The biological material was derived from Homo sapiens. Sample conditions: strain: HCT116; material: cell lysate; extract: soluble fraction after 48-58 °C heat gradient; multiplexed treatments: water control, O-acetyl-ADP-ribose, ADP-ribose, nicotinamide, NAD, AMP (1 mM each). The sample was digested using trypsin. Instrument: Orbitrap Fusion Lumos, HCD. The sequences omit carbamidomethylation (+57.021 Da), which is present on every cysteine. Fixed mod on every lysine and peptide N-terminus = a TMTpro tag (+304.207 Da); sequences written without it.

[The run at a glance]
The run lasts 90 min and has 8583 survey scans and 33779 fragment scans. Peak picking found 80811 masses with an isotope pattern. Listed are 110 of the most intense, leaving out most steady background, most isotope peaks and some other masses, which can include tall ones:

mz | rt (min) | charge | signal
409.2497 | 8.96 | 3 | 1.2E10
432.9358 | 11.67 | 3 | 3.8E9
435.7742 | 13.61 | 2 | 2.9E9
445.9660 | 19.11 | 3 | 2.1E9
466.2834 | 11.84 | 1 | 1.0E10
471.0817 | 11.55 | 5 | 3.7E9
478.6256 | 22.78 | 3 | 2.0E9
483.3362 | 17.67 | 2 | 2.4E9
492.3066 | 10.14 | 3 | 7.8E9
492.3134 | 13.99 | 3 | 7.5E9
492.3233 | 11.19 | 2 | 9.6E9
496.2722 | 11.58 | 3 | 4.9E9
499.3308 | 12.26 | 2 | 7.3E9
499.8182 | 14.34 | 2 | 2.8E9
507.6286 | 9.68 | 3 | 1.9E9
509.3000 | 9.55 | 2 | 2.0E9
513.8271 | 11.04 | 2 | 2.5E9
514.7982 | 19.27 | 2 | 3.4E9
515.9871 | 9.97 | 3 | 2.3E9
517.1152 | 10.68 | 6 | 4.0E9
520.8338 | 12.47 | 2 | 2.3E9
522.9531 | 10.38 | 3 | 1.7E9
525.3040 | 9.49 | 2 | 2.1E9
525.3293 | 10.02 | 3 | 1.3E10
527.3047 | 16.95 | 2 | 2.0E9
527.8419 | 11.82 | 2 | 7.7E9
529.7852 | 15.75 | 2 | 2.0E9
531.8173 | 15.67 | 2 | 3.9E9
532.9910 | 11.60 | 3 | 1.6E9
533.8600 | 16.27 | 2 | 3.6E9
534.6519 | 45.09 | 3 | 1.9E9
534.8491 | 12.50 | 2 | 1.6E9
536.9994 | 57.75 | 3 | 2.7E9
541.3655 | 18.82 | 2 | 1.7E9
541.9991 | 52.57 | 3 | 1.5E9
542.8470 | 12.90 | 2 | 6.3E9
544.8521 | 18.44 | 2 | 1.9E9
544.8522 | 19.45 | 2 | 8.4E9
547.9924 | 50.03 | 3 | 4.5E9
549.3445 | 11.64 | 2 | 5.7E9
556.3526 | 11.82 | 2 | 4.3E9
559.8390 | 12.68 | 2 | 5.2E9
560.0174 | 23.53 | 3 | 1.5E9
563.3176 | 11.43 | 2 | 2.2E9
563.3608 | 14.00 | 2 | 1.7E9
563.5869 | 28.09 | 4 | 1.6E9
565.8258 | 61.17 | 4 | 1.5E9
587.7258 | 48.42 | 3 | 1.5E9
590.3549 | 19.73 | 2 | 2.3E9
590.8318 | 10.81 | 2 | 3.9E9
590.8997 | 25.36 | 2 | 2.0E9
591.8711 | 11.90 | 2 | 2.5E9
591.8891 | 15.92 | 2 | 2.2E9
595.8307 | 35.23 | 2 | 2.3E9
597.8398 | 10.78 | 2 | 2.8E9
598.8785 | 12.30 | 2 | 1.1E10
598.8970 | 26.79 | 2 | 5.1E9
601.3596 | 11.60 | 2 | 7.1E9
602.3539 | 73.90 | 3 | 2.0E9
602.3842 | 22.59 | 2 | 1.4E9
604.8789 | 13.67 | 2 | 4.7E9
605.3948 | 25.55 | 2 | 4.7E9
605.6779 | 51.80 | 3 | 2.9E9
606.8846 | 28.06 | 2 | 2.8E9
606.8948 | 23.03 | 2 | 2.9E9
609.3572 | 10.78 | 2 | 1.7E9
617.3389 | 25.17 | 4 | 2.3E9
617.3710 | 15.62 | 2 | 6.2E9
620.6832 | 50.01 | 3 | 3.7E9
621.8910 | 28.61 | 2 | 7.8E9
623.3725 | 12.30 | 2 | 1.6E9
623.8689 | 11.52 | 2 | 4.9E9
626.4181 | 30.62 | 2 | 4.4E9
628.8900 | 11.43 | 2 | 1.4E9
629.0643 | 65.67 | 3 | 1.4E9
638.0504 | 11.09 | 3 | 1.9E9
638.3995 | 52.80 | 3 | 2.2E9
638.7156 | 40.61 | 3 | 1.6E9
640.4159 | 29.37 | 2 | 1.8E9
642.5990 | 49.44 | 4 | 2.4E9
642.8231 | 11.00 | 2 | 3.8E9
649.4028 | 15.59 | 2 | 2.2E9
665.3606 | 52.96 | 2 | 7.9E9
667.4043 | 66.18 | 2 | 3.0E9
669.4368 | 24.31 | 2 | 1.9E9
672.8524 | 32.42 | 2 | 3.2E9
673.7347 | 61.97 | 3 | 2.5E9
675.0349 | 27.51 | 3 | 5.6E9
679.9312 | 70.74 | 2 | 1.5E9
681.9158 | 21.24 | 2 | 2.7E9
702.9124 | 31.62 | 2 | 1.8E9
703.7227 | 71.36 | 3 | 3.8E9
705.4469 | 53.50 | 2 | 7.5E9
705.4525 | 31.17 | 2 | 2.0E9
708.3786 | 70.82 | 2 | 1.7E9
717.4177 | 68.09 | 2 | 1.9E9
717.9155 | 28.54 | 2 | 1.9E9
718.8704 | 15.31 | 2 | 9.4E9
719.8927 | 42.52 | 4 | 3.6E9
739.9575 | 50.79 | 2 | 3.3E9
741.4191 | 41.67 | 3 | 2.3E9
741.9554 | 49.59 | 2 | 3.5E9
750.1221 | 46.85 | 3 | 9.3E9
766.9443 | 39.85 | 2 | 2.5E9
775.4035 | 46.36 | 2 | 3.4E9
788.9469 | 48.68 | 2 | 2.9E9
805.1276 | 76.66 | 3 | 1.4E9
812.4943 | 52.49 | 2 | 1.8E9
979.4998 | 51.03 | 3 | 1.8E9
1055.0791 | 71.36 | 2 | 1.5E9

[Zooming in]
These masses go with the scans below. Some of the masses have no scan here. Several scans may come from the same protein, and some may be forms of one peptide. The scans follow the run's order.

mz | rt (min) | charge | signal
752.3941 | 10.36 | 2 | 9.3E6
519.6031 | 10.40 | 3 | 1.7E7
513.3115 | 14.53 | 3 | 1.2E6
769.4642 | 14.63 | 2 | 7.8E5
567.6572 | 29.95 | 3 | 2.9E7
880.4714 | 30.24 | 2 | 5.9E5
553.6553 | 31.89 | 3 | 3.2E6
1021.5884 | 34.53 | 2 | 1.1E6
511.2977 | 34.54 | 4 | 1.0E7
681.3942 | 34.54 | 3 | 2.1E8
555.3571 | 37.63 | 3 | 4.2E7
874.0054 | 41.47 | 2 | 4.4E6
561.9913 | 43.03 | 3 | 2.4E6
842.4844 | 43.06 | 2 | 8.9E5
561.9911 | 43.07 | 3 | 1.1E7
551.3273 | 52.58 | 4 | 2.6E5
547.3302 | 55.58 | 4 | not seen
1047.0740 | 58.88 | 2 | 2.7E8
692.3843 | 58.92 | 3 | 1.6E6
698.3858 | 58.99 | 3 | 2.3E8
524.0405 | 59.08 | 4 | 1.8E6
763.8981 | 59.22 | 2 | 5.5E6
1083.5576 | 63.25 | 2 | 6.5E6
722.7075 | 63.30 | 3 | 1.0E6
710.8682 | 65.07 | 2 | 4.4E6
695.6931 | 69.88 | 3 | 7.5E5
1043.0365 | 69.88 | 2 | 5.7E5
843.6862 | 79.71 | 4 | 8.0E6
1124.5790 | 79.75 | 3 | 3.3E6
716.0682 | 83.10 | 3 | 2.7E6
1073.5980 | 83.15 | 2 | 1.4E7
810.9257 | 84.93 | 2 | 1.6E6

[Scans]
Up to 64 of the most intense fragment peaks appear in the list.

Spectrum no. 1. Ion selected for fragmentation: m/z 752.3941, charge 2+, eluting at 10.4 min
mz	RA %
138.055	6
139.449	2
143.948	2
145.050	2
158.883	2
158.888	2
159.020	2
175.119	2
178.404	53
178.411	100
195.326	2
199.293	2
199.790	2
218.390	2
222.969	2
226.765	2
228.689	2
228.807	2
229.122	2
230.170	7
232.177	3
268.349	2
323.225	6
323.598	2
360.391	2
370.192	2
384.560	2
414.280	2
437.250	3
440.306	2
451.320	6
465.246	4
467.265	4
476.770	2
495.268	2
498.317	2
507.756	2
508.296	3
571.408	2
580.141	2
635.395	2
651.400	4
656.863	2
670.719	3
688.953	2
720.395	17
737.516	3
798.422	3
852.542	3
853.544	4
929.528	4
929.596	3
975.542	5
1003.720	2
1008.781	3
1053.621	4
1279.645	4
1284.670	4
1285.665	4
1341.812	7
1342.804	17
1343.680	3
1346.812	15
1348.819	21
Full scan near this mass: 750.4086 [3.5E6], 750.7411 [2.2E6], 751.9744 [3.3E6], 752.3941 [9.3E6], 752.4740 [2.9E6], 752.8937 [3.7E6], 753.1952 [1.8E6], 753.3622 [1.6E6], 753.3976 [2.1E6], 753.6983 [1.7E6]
Ranked matches: no peptide assigned

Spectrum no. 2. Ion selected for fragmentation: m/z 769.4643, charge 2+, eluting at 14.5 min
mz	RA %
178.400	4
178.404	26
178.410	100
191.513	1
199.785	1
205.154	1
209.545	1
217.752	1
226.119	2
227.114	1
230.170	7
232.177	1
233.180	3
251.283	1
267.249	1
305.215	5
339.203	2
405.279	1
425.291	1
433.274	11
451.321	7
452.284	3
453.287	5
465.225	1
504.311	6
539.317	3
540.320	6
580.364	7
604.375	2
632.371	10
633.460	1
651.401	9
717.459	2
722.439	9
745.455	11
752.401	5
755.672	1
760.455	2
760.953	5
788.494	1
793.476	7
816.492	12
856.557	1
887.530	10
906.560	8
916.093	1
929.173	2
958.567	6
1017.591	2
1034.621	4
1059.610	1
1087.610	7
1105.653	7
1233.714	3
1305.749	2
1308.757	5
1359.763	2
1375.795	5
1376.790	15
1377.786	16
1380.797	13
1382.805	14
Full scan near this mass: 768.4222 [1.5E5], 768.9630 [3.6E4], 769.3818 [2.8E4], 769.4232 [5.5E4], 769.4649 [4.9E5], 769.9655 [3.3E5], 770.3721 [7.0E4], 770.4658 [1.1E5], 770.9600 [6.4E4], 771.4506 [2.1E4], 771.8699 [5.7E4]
Ranked matches: {"QAQLAAAEK": 0.99}
From: Nascent polypeptide-associated complex subunit alpha (NACA, Q13765) (or a close relative)
Fragment ions: {"816.492": "b5", "433.274": "b1", "745.455": "b4", "632.371": "b3", "887.530": "b6", "722.439": "y4", "651.401": "y3", "906.560": "y6", "451.321": "y1", "580.364": "y2", "1105.653": "y8", "1087.610": "b8", "793.476": "y5", "504.311": "b2", "958.567": "b7", "305.215": "intact tag", "760.953": "precursor-NH3(2+)", "1034.621": "y7", "1017.591": "y7-NH3", "604.375": "a3", "760.455": "precursor-H2O(2+)", "717.459": "a4", "405.279": "a1", "1059.610": "a8", "788.494": "a5"}

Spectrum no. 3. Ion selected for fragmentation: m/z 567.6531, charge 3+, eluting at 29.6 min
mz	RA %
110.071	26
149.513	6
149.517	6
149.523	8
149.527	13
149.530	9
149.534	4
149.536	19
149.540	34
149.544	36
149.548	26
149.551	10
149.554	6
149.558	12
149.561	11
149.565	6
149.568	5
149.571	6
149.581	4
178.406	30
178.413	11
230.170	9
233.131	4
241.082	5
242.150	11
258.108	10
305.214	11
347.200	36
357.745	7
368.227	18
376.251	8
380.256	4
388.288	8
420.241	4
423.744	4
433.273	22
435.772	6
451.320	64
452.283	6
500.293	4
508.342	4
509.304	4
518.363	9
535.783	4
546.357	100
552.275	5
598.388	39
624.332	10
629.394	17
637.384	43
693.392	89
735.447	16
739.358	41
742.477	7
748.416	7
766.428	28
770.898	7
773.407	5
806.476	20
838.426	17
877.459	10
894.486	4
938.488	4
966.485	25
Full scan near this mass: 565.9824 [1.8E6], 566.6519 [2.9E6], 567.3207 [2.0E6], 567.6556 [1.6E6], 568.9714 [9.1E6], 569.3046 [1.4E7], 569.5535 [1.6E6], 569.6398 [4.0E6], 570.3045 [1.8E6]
Ranked matches: {"AGLM[Oxidation]LQEADK with an M+1 precursor": 0.75, "AGLM[Oxidation]LQ[Deamidated]EADK": 0.15}
Deamidation and a 13C precursor both add about 1 Da.
From: Plastin-1 (PLS1, Q14651)
Fragment ions, taking the likeliest candidate: {"546.357": "b3", "693.392": "b4", "451.320": "y1", "637.384": "y3", "766.428": "y4", "433.273": "b2", "806.476": "b5", "629.394": "b4-CH4SO", "305.214": "intact tag", "877.459": "y5-NH3", "518.363": "a3", "376.251": "b1", "748.416": "y4-H2O", "742.477": "b5-CH4SO", "894.486": "y5"}

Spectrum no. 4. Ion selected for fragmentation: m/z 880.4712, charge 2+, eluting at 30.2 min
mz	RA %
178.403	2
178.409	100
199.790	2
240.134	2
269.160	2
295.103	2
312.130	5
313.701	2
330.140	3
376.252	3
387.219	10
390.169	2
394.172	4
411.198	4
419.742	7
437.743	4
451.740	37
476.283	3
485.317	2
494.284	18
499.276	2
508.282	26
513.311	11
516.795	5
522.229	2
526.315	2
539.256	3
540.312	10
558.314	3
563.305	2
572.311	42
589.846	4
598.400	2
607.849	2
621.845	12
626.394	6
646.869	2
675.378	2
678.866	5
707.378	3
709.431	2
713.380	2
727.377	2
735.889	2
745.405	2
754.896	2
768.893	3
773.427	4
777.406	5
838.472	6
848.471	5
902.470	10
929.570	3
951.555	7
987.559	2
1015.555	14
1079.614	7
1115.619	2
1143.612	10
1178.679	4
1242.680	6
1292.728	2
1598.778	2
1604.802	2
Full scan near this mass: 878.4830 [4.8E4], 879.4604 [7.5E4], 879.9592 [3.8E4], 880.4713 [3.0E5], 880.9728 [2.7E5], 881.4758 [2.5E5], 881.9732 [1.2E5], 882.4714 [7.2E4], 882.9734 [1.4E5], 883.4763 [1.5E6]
Ranked matches: {"AHLM[Oxidation]EIQVNGGTVA": 0.99}
From: Large ribosomal subunit protein uL3 (RPL3, P39023)
Fragment ions: {"572.311": "b7(2+)", "1015.555": "b6", "621.845": "b8(2+)", "513.311": "b2", "1143.612": "b7", "902.470": "b5", "1079.614": "b7-CH4SO", "951.555": "b6-CH4SO", "1242.680": "b8", "626.394": "b3", "838.472": "b5-CH4SO", "777.406": "b12-H2O(2+)", "678.866": "b9(2+)", "848.471": "precursor-CH4SO(2+)", "773.427": "b4", "1178.679": "b8-CH4SO", "376.252": "b1", "707.378": "b10(2+)", "330.140": "int NGGT", "1292.728": "b9-CH4SO", "987.559": "a6", "1115.619": "a7", "390.169": "int LM[Oxidation]E", "485.317": "a2", "727.377": "y8-H2O", "598.400": "a3", "563.305": "b7-H2O(2+)", "735.889": "b11(2+)", "709.431": "b4-CH4SO"}

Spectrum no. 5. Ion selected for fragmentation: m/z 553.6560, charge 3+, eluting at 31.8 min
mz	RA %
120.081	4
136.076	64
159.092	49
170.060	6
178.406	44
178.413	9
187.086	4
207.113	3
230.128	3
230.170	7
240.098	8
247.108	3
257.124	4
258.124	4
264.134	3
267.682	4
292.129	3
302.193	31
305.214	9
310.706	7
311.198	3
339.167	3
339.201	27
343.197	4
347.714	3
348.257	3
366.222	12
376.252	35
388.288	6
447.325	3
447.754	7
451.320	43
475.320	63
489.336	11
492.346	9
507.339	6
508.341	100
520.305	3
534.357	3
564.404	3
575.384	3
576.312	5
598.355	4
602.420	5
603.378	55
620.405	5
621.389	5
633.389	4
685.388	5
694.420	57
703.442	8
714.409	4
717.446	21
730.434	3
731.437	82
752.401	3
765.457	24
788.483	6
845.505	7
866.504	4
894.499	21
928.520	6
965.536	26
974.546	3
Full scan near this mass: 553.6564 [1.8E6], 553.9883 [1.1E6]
Ranked matches: {"AVQQYAWGK": 0.99}
From: Mannose-6-phosphate isomerase (MPI, P34949)
Fragment ions: {"508.341": "y2", "731.437": "b4", "136.076": "Y immonium", "475.320": "b2", "694.420": "y3", "603.378": "b3", "159.092": "W immonium", "451.320": "y1", "376.252": "b1", "339.201": "y3-NH3(2+)", "965.536": "b6", "765.457": "y4", "894.499": "b5", "305.214": "intact tag", "703.442": "a4", "928.520": "y5", "866.504": "a5", "258.124": "int AW", "714.409": "b4-NH3", "257.124": "int QQ", "230.128": "int AW-CO", "347.714": "y3(2+)", "264.134": "int QY-CO", "575.384": "a3", "348.257": "a1", "292.129": "int QY", "447.325": "a2"}

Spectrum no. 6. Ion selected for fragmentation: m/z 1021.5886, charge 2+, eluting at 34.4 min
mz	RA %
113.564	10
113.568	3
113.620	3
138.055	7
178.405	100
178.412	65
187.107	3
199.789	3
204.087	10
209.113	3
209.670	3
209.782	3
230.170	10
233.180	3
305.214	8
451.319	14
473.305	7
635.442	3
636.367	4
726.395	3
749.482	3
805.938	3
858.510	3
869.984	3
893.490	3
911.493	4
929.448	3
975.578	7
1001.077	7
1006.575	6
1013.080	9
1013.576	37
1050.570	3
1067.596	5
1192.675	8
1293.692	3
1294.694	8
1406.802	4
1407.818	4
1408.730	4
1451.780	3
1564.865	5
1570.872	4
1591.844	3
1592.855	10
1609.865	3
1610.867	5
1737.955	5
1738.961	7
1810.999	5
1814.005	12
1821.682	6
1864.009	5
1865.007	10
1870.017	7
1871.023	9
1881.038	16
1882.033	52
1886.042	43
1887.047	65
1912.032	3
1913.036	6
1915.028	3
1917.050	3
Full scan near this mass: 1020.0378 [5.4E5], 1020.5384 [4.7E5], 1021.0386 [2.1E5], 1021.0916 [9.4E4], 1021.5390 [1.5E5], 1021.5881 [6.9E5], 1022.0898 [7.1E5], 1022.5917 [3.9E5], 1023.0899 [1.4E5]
Ranked matches: {"PAYFQRPENALK": 0.90}
From: Eukaryotic translation initiation factor 3 subunit A (EIF3A, Q14152)
Fragment ions: {"451.319": "y1", "1013.080": "precursor-NH3(2+)", "305.214": "intact tag", "975.578": "y6", "473.305": "b2", "1067.596": "b6", "636.367": "b3", "911.493": "b5", "1406.802": "y9", "1050.570": "b6-NH3", "893.490": "b5-H2O", "1591.844": "b11", "635.442": "y3", "1293.692": "b8", "749.482": "y4"}

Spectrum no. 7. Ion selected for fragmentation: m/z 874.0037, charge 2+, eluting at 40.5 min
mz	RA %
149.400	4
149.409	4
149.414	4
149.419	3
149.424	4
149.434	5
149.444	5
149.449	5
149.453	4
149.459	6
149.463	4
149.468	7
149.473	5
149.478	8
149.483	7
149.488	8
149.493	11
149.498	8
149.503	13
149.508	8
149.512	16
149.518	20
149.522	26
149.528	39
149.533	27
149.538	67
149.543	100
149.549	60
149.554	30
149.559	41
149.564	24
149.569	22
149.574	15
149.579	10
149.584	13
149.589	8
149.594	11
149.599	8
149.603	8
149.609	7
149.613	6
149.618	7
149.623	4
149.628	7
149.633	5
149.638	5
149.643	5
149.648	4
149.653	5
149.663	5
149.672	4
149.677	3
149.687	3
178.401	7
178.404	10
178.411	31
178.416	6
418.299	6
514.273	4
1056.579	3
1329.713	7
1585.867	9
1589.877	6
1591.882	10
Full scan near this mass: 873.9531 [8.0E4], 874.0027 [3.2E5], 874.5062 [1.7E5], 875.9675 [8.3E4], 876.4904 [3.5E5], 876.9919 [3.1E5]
Ranked matches: no peptide assigned

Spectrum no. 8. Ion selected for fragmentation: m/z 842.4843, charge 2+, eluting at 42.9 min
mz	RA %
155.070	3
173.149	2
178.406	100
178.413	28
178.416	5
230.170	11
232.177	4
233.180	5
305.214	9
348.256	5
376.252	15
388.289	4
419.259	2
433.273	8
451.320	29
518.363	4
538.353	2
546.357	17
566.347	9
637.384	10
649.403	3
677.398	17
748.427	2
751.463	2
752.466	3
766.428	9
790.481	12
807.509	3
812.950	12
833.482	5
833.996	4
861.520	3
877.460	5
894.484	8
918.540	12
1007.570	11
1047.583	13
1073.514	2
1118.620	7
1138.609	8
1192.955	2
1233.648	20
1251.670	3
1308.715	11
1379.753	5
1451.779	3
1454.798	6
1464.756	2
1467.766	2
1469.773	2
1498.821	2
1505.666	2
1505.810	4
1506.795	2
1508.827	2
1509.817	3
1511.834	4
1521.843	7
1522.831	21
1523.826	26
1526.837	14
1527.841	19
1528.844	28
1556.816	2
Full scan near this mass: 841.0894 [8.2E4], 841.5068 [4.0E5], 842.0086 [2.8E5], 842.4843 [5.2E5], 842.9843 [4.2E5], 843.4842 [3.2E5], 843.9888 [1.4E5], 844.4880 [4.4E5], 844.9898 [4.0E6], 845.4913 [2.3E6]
Ranked matches: {"AGLMLQEADK": 0.99}
From: Plastin-1 (PLS1, Q14651)
Fragment ions: {"451.320": "y1", "1233.648": "b9", "546.357": "b3", "677.398": "b4", "376.252": "b1", "1047.583": "b7", "790.481": "b5", "918.540": "b6", "1007.570": "y6", "1308.715": "y9", "637.384": "y3", "305.214": "intact tag", "766.428": "y4", "566.347": "y2", "894.484": "y5", "1138.609": "y7", "433.273": "b2", "1118.620": "b8", "348.256": "a1", "833.482": "precursor-H2O(2+)", "877.460": "y5-NH3", "518.363": "a3", "649.403": "a4"}

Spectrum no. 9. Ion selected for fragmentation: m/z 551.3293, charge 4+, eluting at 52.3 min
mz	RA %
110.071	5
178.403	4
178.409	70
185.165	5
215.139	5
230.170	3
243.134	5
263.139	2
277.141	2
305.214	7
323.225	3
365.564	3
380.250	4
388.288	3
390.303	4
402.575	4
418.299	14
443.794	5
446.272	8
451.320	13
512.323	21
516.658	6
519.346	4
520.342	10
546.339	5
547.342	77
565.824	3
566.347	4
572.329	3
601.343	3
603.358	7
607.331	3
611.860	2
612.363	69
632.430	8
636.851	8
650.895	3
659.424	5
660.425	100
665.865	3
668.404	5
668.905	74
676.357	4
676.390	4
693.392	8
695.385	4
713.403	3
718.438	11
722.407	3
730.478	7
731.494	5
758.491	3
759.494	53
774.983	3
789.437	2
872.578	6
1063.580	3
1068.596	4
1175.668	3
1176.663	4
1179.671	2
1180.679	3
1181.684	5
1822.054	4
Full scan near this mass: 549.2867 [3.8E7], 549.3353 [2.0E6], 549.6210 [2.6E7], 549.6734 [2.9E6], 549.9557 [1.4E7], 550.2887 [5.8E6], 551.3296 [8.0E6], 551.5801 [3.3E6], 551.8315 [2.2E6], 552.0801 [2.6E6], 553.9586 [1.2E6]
Ranked matches: {"LELVLEAHRP[Oxidation]ICK": 0.60, "LELVLEAH[Oxidation]RPICK": 0.10}
Localization is not certain.
From: Fos-related antigen 1 (FOSL1, P15407), if the peptide is right
Fragment ions, taking the likeliest candidate: {"660.425": "b3", "547.342": "b2", "759.494": "b4", "418.299": "b1", "451.320": "y1", "632.430": "a3", "305.214": "intact tag", "872.578": "b5", "243.134": "int EL", "110.071": "H immonium", "215.139": "int EL-CO", "731.494": "a4", "390.303": "a1", "519.346": "a2", "722.407": "y9(2+)", "601.343": "y7(2+)", "665.865": "y8(2+)", "565.824": "y6(2+)", "713.403": "y9-H2O(2+)"}

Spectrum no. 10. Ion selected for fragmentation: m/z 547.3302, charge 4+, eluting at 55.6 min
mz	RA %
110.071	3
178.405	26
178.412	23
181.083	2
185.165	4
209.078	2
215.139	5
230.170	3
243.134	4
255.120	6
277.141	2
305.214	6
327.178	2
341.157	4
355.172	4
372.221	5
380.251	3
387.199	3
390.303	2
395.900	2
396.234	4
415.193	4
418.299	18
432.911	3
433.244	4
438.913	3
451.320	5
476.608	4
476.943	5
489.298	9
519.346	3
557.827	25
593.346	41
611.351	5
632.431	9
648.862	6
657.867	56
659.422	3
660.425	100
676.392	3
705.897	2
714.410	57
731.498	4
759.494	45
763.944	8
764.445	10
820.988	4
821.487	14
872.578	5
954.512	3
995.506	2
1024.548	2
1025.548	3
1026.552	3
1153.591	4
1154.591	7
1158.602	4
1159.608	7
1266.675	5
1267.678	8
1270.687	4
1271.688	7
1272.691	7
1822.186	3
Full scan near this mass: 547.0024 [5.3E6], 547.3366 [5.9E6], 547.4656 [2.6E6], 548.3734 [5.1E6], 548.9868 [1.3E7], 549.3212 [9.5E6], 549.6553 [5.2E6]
Ranked matches: {"LELVLEAHRPICK": 0.99}
From: Fos-related antigen 1 (FOSL1, P15407)
Fragment ions: {"660.425": "b3", "714.410": "y9(2+)", "657.867": "y8(2+)", "759.494": "b4", "593.346": "y7(2+)", "557.827": "y6(2+)", "418.299": "b1", "821.487": "y4", "764.445": "y10(2+) M+1", "489.298": "y5(2+)", "632.431": "a3", "763.944": "y10(2+)", "648.862": "y8-H2O(2+)", "305.214": "intact tag", "372.221": "y6(3+)", "611.351": "y2", "215.139": "int EL-CO", "451.320": "y1", "476.943": "y9(3+) M+1", "872.578": "b5", "243.134": "int EL", "476.608": "y9(3+)", "731.498": "a4", "519.346": "a2", "438.913": "y8(3+)", "110.071": "H immonium", "705.897": "y9-NH3(2+)", "395.900": "y7(3+)", "390.303": "a1"}

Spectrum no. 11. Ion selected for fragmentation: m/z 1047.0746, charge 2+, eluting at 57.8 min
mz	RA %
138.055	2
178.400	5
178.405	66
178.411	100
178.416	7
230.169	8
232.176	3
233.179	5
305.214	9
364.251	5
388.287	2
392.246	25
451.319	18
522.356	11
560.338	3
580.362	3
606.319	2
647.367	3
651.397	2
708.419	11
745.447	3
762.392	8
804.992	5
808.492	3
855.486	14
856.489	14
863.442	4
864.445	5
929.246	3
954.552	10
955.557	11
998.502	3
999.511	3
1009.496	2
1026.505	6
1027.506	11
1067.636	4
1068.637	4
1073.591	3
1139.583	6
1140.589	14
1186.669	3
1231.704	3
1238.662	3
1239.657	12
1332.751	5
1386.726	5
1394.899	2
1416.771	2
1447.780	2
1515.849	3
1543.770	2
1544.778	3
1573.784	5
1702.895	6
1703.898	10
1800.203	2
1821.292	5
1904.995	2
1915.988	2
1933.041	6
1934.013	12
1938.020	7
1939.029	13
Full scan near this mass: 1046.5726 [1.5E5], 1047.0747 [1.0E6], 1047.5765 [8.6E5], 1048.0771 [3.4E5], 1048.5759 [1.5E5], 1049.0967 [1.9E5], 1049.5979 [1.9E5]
Ranked matches: {"SPASDTYIVFGEAK": 0.99}
From: Nascent polypeptide-associated complex subunit alpha (NACA, Q13765)
Fragment ions: {"392.246": "b1", "451.319": "y1", "856.489": "y5 M+1", "855.486": "y5", "522.356": "y2", "955.557": "y6 M+1", "708.419": "y4", "954.552": "y6", "305.214": "intact tag", "762.392": "b5", "1139.583": "b8", "1026.505": "b7", "364.251": "a1", "863.442": "b6", "1068.637": "y7 M+1", "1067.636": "y7", "1238.662": "b9", "999.511": "a7 M+1", "560.338": "b3", "998.502": "a7", "647.367": "b4", "651.397": "y3"}

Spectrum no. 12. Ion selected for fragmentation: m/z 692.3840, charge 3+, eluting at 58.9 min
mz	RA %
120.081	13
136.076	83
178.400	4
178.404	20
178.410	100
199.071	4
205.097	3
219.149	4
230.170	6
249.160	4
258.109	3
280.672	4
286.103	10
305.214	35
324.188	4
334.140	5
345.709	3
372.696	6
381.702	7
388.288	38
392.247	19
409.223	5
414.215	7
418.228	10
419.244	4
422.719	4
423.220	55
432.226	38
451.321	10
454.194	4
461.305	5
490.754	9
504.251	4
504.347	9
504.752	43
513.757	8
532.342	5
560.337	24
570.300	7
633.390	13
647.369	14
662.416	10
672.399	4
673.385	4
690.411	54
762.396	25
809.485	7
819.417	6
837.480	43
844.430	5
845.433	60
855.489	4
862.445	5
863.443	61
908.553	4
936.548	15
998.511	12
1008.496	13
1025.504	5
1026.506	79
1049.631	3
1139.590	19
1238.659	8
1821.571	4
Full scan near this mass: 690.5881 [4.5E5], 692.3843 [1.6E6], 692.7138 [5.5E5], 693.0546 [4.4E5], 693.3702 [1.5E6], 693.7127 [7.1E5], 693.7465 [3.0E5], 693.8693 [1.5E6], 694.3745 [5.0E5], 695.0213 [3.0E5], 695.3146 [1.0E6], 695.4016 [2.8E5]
Compared with scan 11, the neutral mass is about 18.00 Da lighter. Recurring here: that scan's b3, b4, b5, b6, b7, b8, b9 and y1. Shifted by that mass: that scan's y3 to 633.390, y4 to 690.411, y5 to 837.480, y6 to 936.548, y7 to 1049.631.
Ranked matches: {"SPASDTYIVFGE[Dehydrated]AK": 0.80}
From: Nascent polypeptide-associated complex subunit alpha (NACA, Q13765), if the peptide is right
Fragment ions: {"136.076": "Y immonium", "1026.506": "b7", "863.443": "b6", "845.433": "b6-H2O", "690.411": "y4", "837.480": "y5", "305.214": "intact tag", "762.396": "b5", "560.337": "b3", "392.247": "b1", "1139.590": "b8", "936.548": "y6", "647.369": "b4", "633.390": "y3", "120.081": "F immonium", "1008.496": "b7-H2O", "998.511": "a7", "451.321": "y1", "504.347": "y2-H2O", "1238.659": "b9", "532.342": "a3", "461.305": "a2", "672.399": "y4-H2O", "419.244": "y5(2+)", "673.385": "y4-NH3", "205.097": "int FG", "345.709": "y4(2+)", "1049.631": "y7"}

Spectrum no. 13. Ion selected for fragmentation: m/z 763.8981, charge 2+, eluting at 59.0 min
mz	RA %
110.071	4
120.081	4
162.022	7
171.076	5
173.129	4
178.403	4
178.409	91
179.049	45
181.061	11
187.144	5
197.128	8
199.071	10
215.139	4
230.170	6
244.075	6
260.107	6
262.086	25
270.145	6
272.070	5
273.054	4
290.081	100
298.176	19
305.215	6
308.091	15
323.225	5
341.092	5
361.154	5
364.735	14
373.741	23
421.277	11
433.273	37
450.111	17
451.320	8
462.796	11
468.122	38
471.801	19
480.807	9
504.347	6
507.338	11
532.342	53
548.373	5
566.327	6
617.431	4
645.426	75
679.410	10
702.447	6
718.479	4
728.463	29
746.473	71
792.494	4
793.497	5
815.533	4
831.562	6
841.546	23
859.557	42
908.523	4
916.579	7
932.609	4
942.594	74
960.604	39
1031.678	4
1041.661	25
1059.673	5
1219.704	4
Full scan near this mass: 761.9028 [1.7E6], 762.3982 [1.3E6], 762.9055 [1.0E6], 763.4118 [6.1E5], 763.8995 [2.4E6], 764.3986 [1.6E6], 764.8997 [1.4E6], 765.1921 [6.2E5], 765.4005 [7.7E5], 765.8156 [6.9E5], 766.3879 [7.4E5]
Ranked matches: {"QVLTLTVCEC": 0.99}
From: Desmoglein-2 (DSG2, Q14126)
Fragment ions: {"290.081": "y2-H2O", "645.426": "b3", "942.594": "b6-H2O", "746.473": "b4", "532.342": "b2", "179.049": "y1", "859.557": "b5", "960.604": "b6", "468.122": "y3", "433.273": "b1", "728.463": "b4-H2O", "1041.661": "b7-H2O", "841.546": "b5-H2O", "450.111": "y3-H2O", "308.091": "y2", "197.128": "int LT-H2O", "504.347": "a2", "260.107": "int VC", "305.215": "intact tag", "831.562": "a5", "361.154": "int TVC", "187.144": "int LT-CO", "1059.673": "b7", "617.431": "a3", "718.479": "a4", "215.139": "int LT", "932.609": "a6", "1219.704": "b8", "1031.678": "a7"}

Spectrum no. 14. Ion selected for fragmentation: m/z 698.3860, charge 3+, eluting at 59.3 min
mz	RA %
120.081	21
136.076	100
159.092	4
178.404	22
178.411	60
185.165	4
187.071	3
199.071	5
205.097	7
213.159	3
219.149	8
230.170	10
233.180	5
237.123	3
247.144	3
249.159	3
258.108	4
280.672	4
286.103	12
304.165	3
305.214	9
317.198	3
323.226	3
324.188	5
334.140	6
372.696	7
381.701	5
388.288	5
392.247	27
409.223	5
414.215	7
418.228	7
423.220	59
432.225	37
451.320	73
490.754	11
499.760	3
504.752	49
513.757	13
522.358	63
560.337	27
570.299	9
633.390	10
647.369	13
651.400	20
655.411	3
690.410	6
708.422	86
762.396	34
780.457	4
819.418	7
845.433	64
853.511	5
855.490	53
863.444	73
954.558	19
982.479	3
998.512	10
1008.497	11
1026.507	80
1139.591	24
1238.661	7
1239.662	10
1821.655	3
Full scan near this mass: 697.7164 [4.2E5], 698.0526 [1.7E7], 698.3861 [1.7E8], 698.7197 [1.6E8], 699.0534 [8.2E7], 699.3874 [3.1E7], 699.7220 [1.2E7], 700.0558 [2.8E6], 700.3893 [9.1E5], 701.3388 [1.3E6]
Same neutral mass as scan 11, in a different charge state, but 2 min later. The peaks in common include that scan's b8, b9, y1, y2, y3, y4, y5 and y6.
Ranked matches: {"SPASDTYIVFGEAK": 0.99}
From: Nascent polypeptide-associated complex subunit alpha (NACA, Q13765)
Fragment ions: {"136.076": "Y immonium", "708.422": "y4", "1026.507": "b7", "863.444": "b6", "451.320": "y1", "845.433": "b6-H2O", "522.358": "y2", "855.490": "y5", "762.396": "b5", "560.337": "b3", "392.247": "b1", "1139.591": "b8", "120.081": "F immonium", "651.400": "y3", "954.558": "y6", "647.369": "b4", "1008.497": "b7-H2O", "633.390": "y3-H2O", "998.512": "a7", "1239.662": "b9 M+1", "305.214": "intact tag", "219.149": "int VF-CO", "1238.661": "b9", "205.097": "int FG", "690.410": "y4-H2O", "334.140": "int FGE", "258.108": "int GEA", "185.165": "int IV-CO", "187.071": "int GE", "247.144": "int VF", "304.165": "int VFG", "317.198": "y3-H2O(2+)", "213.159": "int IV"}

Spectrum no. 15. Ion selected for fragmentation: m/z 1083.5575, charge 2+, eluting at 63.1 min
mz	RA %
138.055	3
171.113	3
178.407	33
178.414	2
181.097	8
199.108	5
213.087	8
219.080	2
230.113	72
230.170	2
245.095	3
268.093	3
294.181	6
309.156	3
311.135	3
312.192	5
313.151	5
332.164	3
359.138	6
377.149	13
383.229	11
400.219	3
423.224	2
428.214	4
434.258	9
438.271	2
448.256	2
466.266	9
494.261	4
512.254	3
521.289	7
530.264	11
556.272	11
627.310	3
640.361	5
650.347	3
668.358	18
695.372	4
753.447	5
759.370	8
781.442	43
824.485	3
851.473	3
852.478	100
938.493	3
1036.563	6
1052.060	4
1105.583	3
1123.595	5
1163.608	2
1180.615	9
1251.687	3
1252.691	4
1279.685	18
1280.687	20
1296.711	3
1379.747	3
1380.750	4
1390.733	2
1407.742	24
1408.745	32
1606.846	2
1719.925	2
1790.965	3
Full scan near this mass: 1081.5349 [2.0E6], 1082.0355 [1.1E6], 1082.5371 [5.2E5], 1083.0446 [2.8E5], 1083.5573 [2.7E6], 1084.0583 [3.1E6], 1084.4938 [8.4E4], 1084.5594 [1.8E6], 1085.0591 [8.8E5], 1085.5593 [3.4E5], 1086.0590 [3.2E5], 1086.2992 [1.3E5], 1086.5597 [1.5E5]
Ranked matches: {"ESFLAPSSGVQPTLAM[Oxidation]PN": 0.99}
From: Desmoglein-2 (DSG2, Q14126)
Fragment ions: {"852.478": "b5", "230.113": "y2", "781.442": "b4", "1408.745": "b11 M+1", "1407.742": "b11", "1280.687": "b10 M+1", "668.358": "b3", "1279.685": "b10", "377.149": "y3", "556.272": "int PSSGVQ", "530.264": "int PTLAM[Oxidation]", "383.229": "int PTLA", "1180.615": "b9", "434.258": "b1", "213.087": "y2-NH3", "759.370": "y7", "181.097": "int PT-H2O", "521.289": "b2", "294.181": "int PTL-H2O", "1036.563": "b7", "359.138": "y3-H2O", "313.151": "y3-CH4SO", "1123.595": "b8", "312.192": "int PTL", "753.447": "a4", "199.108": "int PT", "640.361": "a3", "428.214": "int PSSGV", "1252.691": "a10 M+1", "1380.750": "a11 M+1", "695.372": "y7-CH4SO", "245.095": "int M[Oxidation]P", "1379.747": "a11", "650.347": "b3-H2O", "171.113": "int PT-CO", "824.485": "a5", "332.164": "int LAM[Oxidation]", "1251.687": "a10", "1105.583": "b8-H2O", "219.080": "int AM[Oxidation]"}

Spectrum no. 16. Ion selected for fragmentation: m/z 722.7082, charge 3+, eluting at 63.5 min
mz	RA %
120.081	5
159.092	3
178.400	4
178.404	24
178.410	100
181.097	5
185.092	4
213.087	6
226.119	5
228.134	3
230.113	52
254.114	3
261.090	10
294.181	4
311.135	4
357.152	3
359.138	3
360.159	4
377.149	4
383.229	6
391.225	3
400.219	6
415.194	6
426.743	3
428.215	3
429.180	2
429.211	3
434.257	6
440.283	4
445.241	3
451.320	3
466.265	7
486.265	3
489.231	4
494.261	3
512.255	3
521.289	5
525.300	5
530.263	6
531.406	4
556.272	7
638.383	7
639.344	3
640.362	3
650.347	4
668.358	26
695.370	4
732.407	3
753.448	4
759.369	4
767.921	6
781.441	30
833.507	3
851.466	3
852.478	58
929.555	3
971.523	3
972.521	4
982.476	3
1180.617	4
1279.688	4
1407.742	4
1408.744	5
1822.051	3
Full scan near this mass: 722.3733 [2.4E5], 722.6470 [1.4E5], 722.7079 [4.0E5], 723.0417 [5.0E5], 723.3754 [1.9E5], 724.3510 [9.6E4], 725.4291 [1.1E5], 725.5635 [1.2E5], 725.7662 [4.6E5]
The same neutral mass as scan 15, in a different charge state and at about the same time. Shared peaks include that scan's b4, b5, b9, b10, b11, y2, y3 and y7.
Ranked matches: {"ESFLAPSSGVQPTLAM[Oxidation]PN": 0.99}
From: Desmoglein-2 (DSG2, Q14126)
Fragment ions: {"852.478": "b5", "230.113": "y2", "781.441": "b4", "668.358": "b3", "556.272": "int PSSGVQ", "434.257": "b1", "213.087": "y2-NH3", "383.229": "int PTLA", "530.263": "int PTLAM[Oxidation]", "521.289": "b2", "120.081": "F immonium", "1408.744": "b11 M+1", "226.119": "int QP", "1279.688": "b10", "1180.617": "b9", "650.347": "b3-H2O", "695.370": "y7-CH4SO", "1407.742": "b11", "753.448": "a4", "377.149": "y3", "759.369": "y7", "185.092": "int PS", "428.215": "int PSSGV", "640.362": "a3", "359.138": "y3-H2O", "228.134": "int VQ"}

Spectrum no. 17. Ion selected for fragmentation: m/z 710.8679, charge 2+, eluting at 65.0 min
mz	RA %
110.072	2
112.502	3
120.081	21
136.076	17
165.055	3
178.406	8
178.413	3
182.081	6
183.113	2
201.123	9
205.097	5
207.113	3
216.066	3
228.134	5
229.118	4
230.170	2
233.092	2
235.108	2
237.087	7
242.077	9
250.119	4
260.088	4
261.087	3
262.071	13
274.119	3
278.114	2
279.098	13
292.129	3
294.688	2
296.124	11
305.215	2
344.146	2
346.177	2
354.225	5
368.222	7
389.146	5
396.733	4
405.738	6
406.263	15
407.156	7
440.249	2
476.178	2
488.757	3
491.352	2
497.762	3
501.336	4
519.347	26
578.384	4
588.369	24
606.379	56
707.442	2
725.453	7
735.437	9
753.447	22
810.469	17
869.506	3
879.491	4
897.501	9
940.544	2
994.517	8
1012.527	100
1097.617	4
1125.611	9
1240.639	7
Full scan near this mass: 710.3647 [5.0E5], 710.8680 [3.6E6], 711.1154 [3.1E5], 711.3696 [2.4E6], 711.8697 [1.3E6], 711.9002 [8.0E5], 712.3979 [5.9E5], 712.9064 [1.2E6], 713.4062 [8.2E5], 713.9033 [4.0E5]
Ranked matches: {"TLSFGSDLNY": 0.99}
From: Eukaryotic translation initiation factor 3 subunit A (EIF3A, Q14152)
Fragment ions: {"1012.527": "b7", "606.379": "b3", "519.347": "b2", "588.369": "b3-H2O", "753.447": "b4", "120.081": "F immonium", "810.469": "b5", "136.076": "Y immonium", "406.263": "b1", "279.098": "y2-NH3", "296.124": "y2", "735.437": "b4-H2O", "201.123": "int LS", "242.077": "int GSD-H2O", "897.501": "b6", "1125.611": "b8", "994.517": "b7-H2O", "407.156": "int FGSD", "725.453": "a4", "182.081": "y1", "228.134": "int LN", "205.097": "int FG", "879.491": "b6-H2O", "260.088": "int GSD", "1097.617": "a8", "578.384": "a3", "501.336": "b2-H2O", "229.118": "int DL", "869.506": "a6", "292.129": "int SFG", "207.113": "int SF-CO", "274.119": "int SFG-H2O", "491.352": "a2", "278.114": "y2-H2O", "183.113": "int LS-H2O", "305.215": "intact tag", "235.108": "int SF"}

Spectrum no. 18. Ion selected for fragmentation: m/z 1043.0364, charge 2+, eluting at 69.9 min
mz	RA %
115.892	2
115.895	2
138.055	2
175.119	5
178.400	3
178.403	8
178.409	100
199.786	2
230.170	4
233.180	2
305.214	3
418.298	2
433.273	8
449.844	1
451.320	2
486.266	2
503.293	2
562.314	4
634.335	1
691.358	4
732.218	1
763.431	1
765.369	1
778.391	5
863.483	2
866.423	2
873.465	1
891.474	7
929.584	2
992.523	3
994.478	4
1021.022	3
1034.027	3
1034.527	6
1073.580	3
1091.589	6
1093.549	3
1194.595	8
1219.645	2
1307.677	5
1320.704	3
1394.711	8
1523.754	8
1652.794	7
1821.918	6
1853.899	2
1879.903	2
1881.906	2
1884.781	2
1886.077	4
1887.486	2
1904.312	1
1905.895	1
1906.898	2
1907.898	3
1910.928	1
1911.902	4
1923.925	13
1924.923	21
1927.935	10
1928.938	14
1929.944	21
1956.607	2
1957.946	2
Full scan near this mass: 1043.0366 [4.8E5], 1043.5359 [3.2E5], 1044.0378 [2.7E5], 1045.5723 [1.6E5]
Ranked matches: {"QEESITVQTMMNTLR": 0.99}
From: Secernin-1 (SCRN1, Q12765)
Fragment ions: {"1194.595": "y10", "1523.754": "y13", "433.273": "b1", "1394.711": "y12", "891.474": "b5", "1652.794": "y14", "1034.527": "precursor-NH3(2+)", "1091.589": "b7", "175.119": "y1", "1307.677": "y11", "778.391": "b4", "691.358": "b3", "562.314": "b2", "994.478": "y8", "305.214": "intact tag", "992.523": "b6", "1073.580": "b7-H2O", "1320.704": "b9", "1093.549": "y9", "1034.027": "precursor-H2O(2+)", "866.423": "y7", "1219.645": "b8", "503.293": "y4", "863.483": "a5", "486.266": "y4-NH3", "873.465": "b5-H2O", "765.369": "y6", "634.335": "y5"}

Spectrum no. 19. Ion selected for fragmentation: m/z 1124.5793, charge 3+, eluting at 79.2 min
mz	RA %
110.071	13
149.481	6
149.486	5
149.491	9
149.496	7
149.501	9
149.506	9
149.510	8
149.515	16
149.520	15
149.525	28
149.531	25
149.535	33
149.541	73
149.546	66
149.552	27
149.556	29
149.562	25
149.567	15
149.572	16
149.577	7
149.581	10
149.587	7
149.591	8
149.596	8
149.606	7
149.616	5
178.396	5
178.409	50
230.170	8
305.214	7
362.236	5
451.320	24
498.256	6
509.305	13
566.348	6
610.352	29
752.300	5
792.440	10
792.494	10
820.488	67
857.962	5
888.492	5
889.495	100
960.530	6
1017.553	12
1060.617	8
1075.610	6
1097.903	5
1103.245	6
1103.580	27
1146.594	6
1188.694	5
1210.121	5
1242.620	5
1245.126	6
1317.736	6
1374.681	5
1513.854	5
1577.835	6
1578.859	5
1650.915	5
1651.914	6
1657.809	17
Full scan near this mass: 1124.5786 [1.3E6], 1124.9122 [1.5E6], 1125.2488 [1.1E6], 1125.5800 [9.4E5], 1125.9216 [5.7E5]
Ranked matches: {"GFTPIPGTIEM[Oxidation]LHPWNNEGAPPEDK": 0.99}
From: Desmoglein-2 (DSG2, Q14126)
Fragment ions: {"889.495": "y5", "820.488": "b5", "610.352": "b3", "451.320": "y1", "1657.809": "y12", "110.071": "H immonium", "509.305": "b2", "1017.553": "y7", "792.494": "a5", "792.440": "y4", "305.214": "intact tag", "1651.914": "b13-CH4SO M+1", "498.256": "int PGTIE", "1146.594": "y8", "1103.245": "precursor-CH4SO(3+)", "960.530": "y6", "566.348": "y2", "1075.610": "b8", "1317.736": "b10", "1242.620": "y9-H2O", "1650.915": "b13-CH4SO", "362.236": "b1", "1188.694": "b9", "857.962": "b13(2+)", "1513.854": "b12-CH4SO", "1374.681": "y10"}

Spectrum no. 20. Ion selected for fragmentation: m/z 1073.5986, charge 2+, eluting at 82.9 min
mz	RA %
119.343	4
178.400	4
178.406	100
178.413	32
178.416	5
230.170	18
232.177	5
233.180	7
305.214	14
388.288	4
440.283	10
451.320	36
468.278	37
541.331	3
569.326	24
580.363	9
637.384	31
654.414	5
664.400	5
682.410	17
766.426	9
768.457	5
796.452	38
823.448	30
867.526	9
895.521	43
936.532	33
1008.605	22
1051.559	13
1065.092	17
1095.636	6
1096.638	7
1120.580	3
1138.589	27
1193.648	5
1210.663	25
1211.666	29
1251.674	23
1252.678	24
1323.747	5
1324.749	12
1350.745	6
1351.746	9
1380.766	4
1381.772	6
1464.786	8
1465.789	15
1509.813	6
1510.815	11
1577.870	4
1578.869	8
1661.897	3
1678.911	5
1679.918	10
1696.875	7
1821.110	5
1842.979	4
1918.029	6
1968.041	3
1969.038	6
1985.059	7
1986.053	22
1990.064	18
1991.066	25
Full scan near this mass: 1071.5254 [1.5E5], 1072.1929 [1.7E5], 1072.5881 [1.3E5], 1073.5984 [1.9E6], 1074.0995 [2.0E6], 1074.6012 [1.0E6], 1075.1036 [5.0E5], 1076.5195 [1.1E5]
Ranked matches: {"YTLNVLSDLGEGEK": 0.99}
From: Plastin-1 (PLS1, Q14651)
Fragment ions: {"895.521": "b5", "796.452": "b4", "468.278": "b1", "451.320": "y1", "936.532": "y6", "637.384": "y3", "823.448": "y5", "1211.666": "b8 M+1", "1138.589": "y8", "1210.663": "b8", "1252.678": "y9 M+1", "569.326": "b2", "1251.674": "y9", "1008.605": "b6", "1065.092": "precursor-NH3(2+)", "682.410": "b3", "305.214": "intact tag", "1051.559": "y7", "1510.815": "b11 M+1", "440.283": "a1", "1351.746": "y10 M+1", "766.426": "y4", "867.526": "a5", "580.363": "y2", "1464.786": "y11", "1096.638": "b7 M+1", "1381.772": "b10 M+1", "1509.813": "b11", "1350.745": "y10", "1095.636": "b7", "1323.747": "b9", "664.400": "b3-H2O", "654.414": "a3", "768.457": "a4", "1678.911": "y13", "1193.648": "b8-NH3", "1380.766": "b10", "1577.870": "y12", "541.331": "a2", "1661.897": "y13-NH3", "1120.580": "y8-H2O"}

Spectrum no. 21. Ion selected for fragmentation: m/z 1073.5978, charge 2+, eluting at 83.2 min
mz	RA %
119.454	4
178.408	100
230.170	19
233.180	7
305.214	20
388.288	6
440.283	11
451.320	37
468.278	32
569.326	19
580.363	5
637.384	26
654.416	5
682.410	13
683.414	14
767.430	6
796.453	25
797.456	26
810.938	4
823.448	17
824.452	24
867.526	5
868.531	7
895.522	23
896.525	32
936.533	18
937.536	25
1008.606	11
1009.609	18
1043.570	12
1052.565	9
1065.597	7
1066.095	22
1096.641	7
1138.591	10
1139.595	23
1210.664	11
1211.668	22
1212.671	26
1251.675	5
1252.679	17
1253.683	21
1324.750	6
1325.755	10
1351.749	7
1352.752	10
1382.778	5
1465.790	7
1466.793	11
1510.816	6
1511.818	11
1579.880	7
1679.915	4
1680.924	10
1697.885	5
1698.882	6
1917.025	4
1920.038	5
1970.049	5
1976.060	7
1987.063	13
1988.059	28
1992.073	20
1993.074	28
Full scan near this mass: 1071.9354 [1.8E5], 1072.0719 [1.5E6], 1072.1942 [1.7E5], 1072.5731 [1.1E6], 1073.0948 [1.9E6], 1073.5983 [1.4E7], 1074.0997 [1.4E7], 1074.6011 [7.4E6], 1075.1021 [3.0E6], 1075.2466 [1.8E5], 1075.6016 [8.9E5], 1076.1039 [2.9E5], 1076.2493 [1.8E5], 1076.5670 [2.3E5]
The same precursor as scan 20 and at about the same time. Recurring here: that scan's b8, y1, y2, y3, y5, y6, y8 and y9.
Ranked matches: {"YTLNVLSDLGEGEK": 0.99}
From: Plastin-1 (PLS1, Q14651)
Fragment ions: {"451.320": "y1", "468.278": "b1", "637.384": "y3", "796.453": "b4", "895.522": "b5", "305.214": "intact tag", "569.326": "b2", "936.533": "y6", "823.448": "y5", "682.410": "b3", "440.283": "a1", "1008.606": "b6", "1210.664": "b8", "1138.591": "y8", "580.363": "y2", "867.526": "a5", "654.416": "a3", "1251.675": "y9"}

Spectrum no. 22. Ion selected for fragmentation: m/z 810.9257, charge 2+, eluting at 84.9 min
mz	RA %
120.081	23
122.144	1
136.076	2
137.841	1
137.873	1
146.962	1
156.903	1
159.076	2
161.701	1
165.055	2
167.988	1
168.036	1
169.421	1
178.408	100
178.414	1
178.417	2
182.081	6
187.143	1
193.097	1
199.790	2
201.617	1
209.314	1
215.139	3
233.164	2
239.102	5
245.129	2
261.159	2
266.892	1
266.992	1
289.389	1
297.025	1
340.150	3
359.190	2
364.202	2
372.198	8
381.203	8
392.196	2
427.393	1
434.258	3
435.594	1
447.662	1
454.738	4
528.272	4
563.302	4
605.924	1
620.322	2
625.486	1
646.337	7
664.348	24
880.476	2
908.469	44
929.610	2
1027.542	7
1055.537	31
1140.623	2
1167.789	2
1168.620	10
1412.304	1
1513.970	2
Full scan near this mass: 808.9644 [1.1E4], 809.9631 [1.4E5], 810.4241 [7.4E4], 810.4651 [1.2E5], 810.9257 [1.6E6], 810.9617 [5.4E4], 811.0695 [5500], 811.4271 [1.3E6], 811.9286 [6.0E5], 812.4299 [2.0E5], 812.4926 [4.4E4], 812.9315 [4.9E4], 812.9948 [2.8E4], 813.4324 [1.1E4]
Ranked matches: {"EETPFFLLTGY": 0.99}
From: Desmoglein-2 (DSG2, Q14126)
Fragment ions: {"908.469": "b5", "1055.537": "b6", "664.348": "b3", "120.081": "F immonium", "1168.620": "b7", "1027.542": "a6", "646.337": "b3-H2O", "182.081": "y1", "239.102": "y2", "563.302": "b2", "215.139": "int LT", "340.150": "y3", "434.258": "b1", "880.476": "a5", "392.196": "int PFF", "136.076": "Y immonium", "261.159": "int FL", "245.129": "int PF", "159.076": "int TG", "1140.623": "a7", "233.164": "int FL-CO", "187.143": "int LT-CO"}

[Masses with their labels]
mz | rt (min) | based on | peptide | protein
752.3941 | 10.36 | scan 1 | no label | -
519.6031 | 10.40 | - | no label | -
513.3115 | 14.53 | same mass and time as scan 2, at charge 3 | QAQLAAAEK | NACA (or a close relative)
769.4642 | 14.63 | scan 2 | QAQLAAAEK | NACA (or a close relative)
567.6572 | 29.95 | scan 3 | AGLM[Oxidation]LQEADK with an M+1 precursor (uncertain) | PLS1
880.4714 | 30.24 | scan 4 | AHLM[Oxidation]EIQVNGGTVA | RPL3
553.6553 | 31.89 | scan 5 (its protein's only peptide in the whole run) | AVQQYAWGK | MPI (rests on one peptide)
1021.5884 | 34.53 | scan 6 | PAYFQRPENALK | EIF3A
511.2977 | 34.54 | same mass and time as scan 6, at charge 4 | PAYFQRPENALK | EIF3A
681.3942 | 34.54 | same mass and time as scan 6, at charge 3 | PAYFQRPENALK | EIF3A
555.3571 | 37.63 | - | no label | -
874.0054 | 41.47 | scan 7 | no label | -
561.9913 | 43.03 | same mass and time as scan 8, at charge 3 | AGLMLQEADK | PLS1
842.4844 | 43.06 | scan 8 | AGLMLQEADK | PLS1
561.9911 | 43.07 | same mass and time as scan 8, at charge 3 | AGLMLQEADK | PLS1
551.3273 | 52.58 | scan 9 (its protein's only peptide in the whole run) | LELVLEAHRP[Oxidation]ICK (uncertain) | FOSL1, if the peptide is right (rests on one peptide)
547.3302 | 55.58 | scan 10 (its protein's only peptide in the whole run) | LELVLEAHRPICK | FOSL1 (rests on one peptide)
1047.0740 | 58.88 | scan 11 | SPASDTYIVFGEAK | NACA
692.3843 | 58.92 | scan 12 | SPASDTYIVFGE[Dehydrated]AK (uncertain) | NACA, if the peptide is right
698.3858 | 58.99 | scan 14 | SPASDTYIVFGEAK | NACA
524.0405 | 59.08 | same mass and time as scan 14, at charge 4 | SPASDTYIVFGEAK | NACA
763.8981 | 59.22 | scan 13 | QVLTLTVCEC | DSG2
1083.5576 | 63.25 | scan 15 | ESFLAPSSGVQPTLAM[Oxidation]PN | DSG2
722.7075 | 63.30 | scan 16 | ESFLAPSSGVQPTLAM[Oxidation]PN | DSG2
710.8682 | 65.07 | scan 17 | TLSFGSDLNY | EIF3A
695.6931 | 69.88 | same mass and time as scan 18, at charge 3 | QEESITVQTMMNTLR | SCRN1
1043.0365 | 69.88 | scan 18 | QEESITVQTMMNTLR | SCRN1
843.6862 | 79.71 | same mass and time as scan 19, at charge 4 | GFTPIPGTIEM[Oxidation]LHPWNNEGAPPEDK | DSG2
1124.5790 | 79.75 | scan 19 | GFTPIPGTIEM[Oxidation]LHPWNNEGAPPEDK | DSG2
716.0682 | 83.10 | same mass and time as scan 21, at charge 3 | YTLNVLSDLGEGEK | PLS1
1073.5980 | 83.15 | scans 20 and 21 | YTLNVLSDLGEGEK | PLS1
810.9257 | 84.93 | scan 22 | EETPFFLLTGY | DSG2

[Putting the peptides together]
- Scans 2, 11 and 14: 2 peptides of Nascent polypeptide-associated complex subunit alpha (NACA, Q13765). These scans cover residues 114-127 and 134-142 of its 215 residues. 1 of the peptides could also come from a close relative. Scan 12 may belong here too.
- Scans 3, 8, 20 and 21: 2 peptides of Plastin-1 (PLS1, Q14651). These scans cover residues 335-344 and 503-516 of its 629 residues.
- Scans 6 and 17: 2 peptides of Eukaryotic translation initiation factor 3 subunit A (EIF3A, Q14152). These scans cover residues 2-13 and 490-499 of its 1382 residues.
- Scans 13, 15, 16, 19 and 22: 4 peptides of Desmoglein-2 (DSG2, Q14126). These scans cover residues 120-130, 584-593, 643-667 and 1020-1037 of its 1118 residues.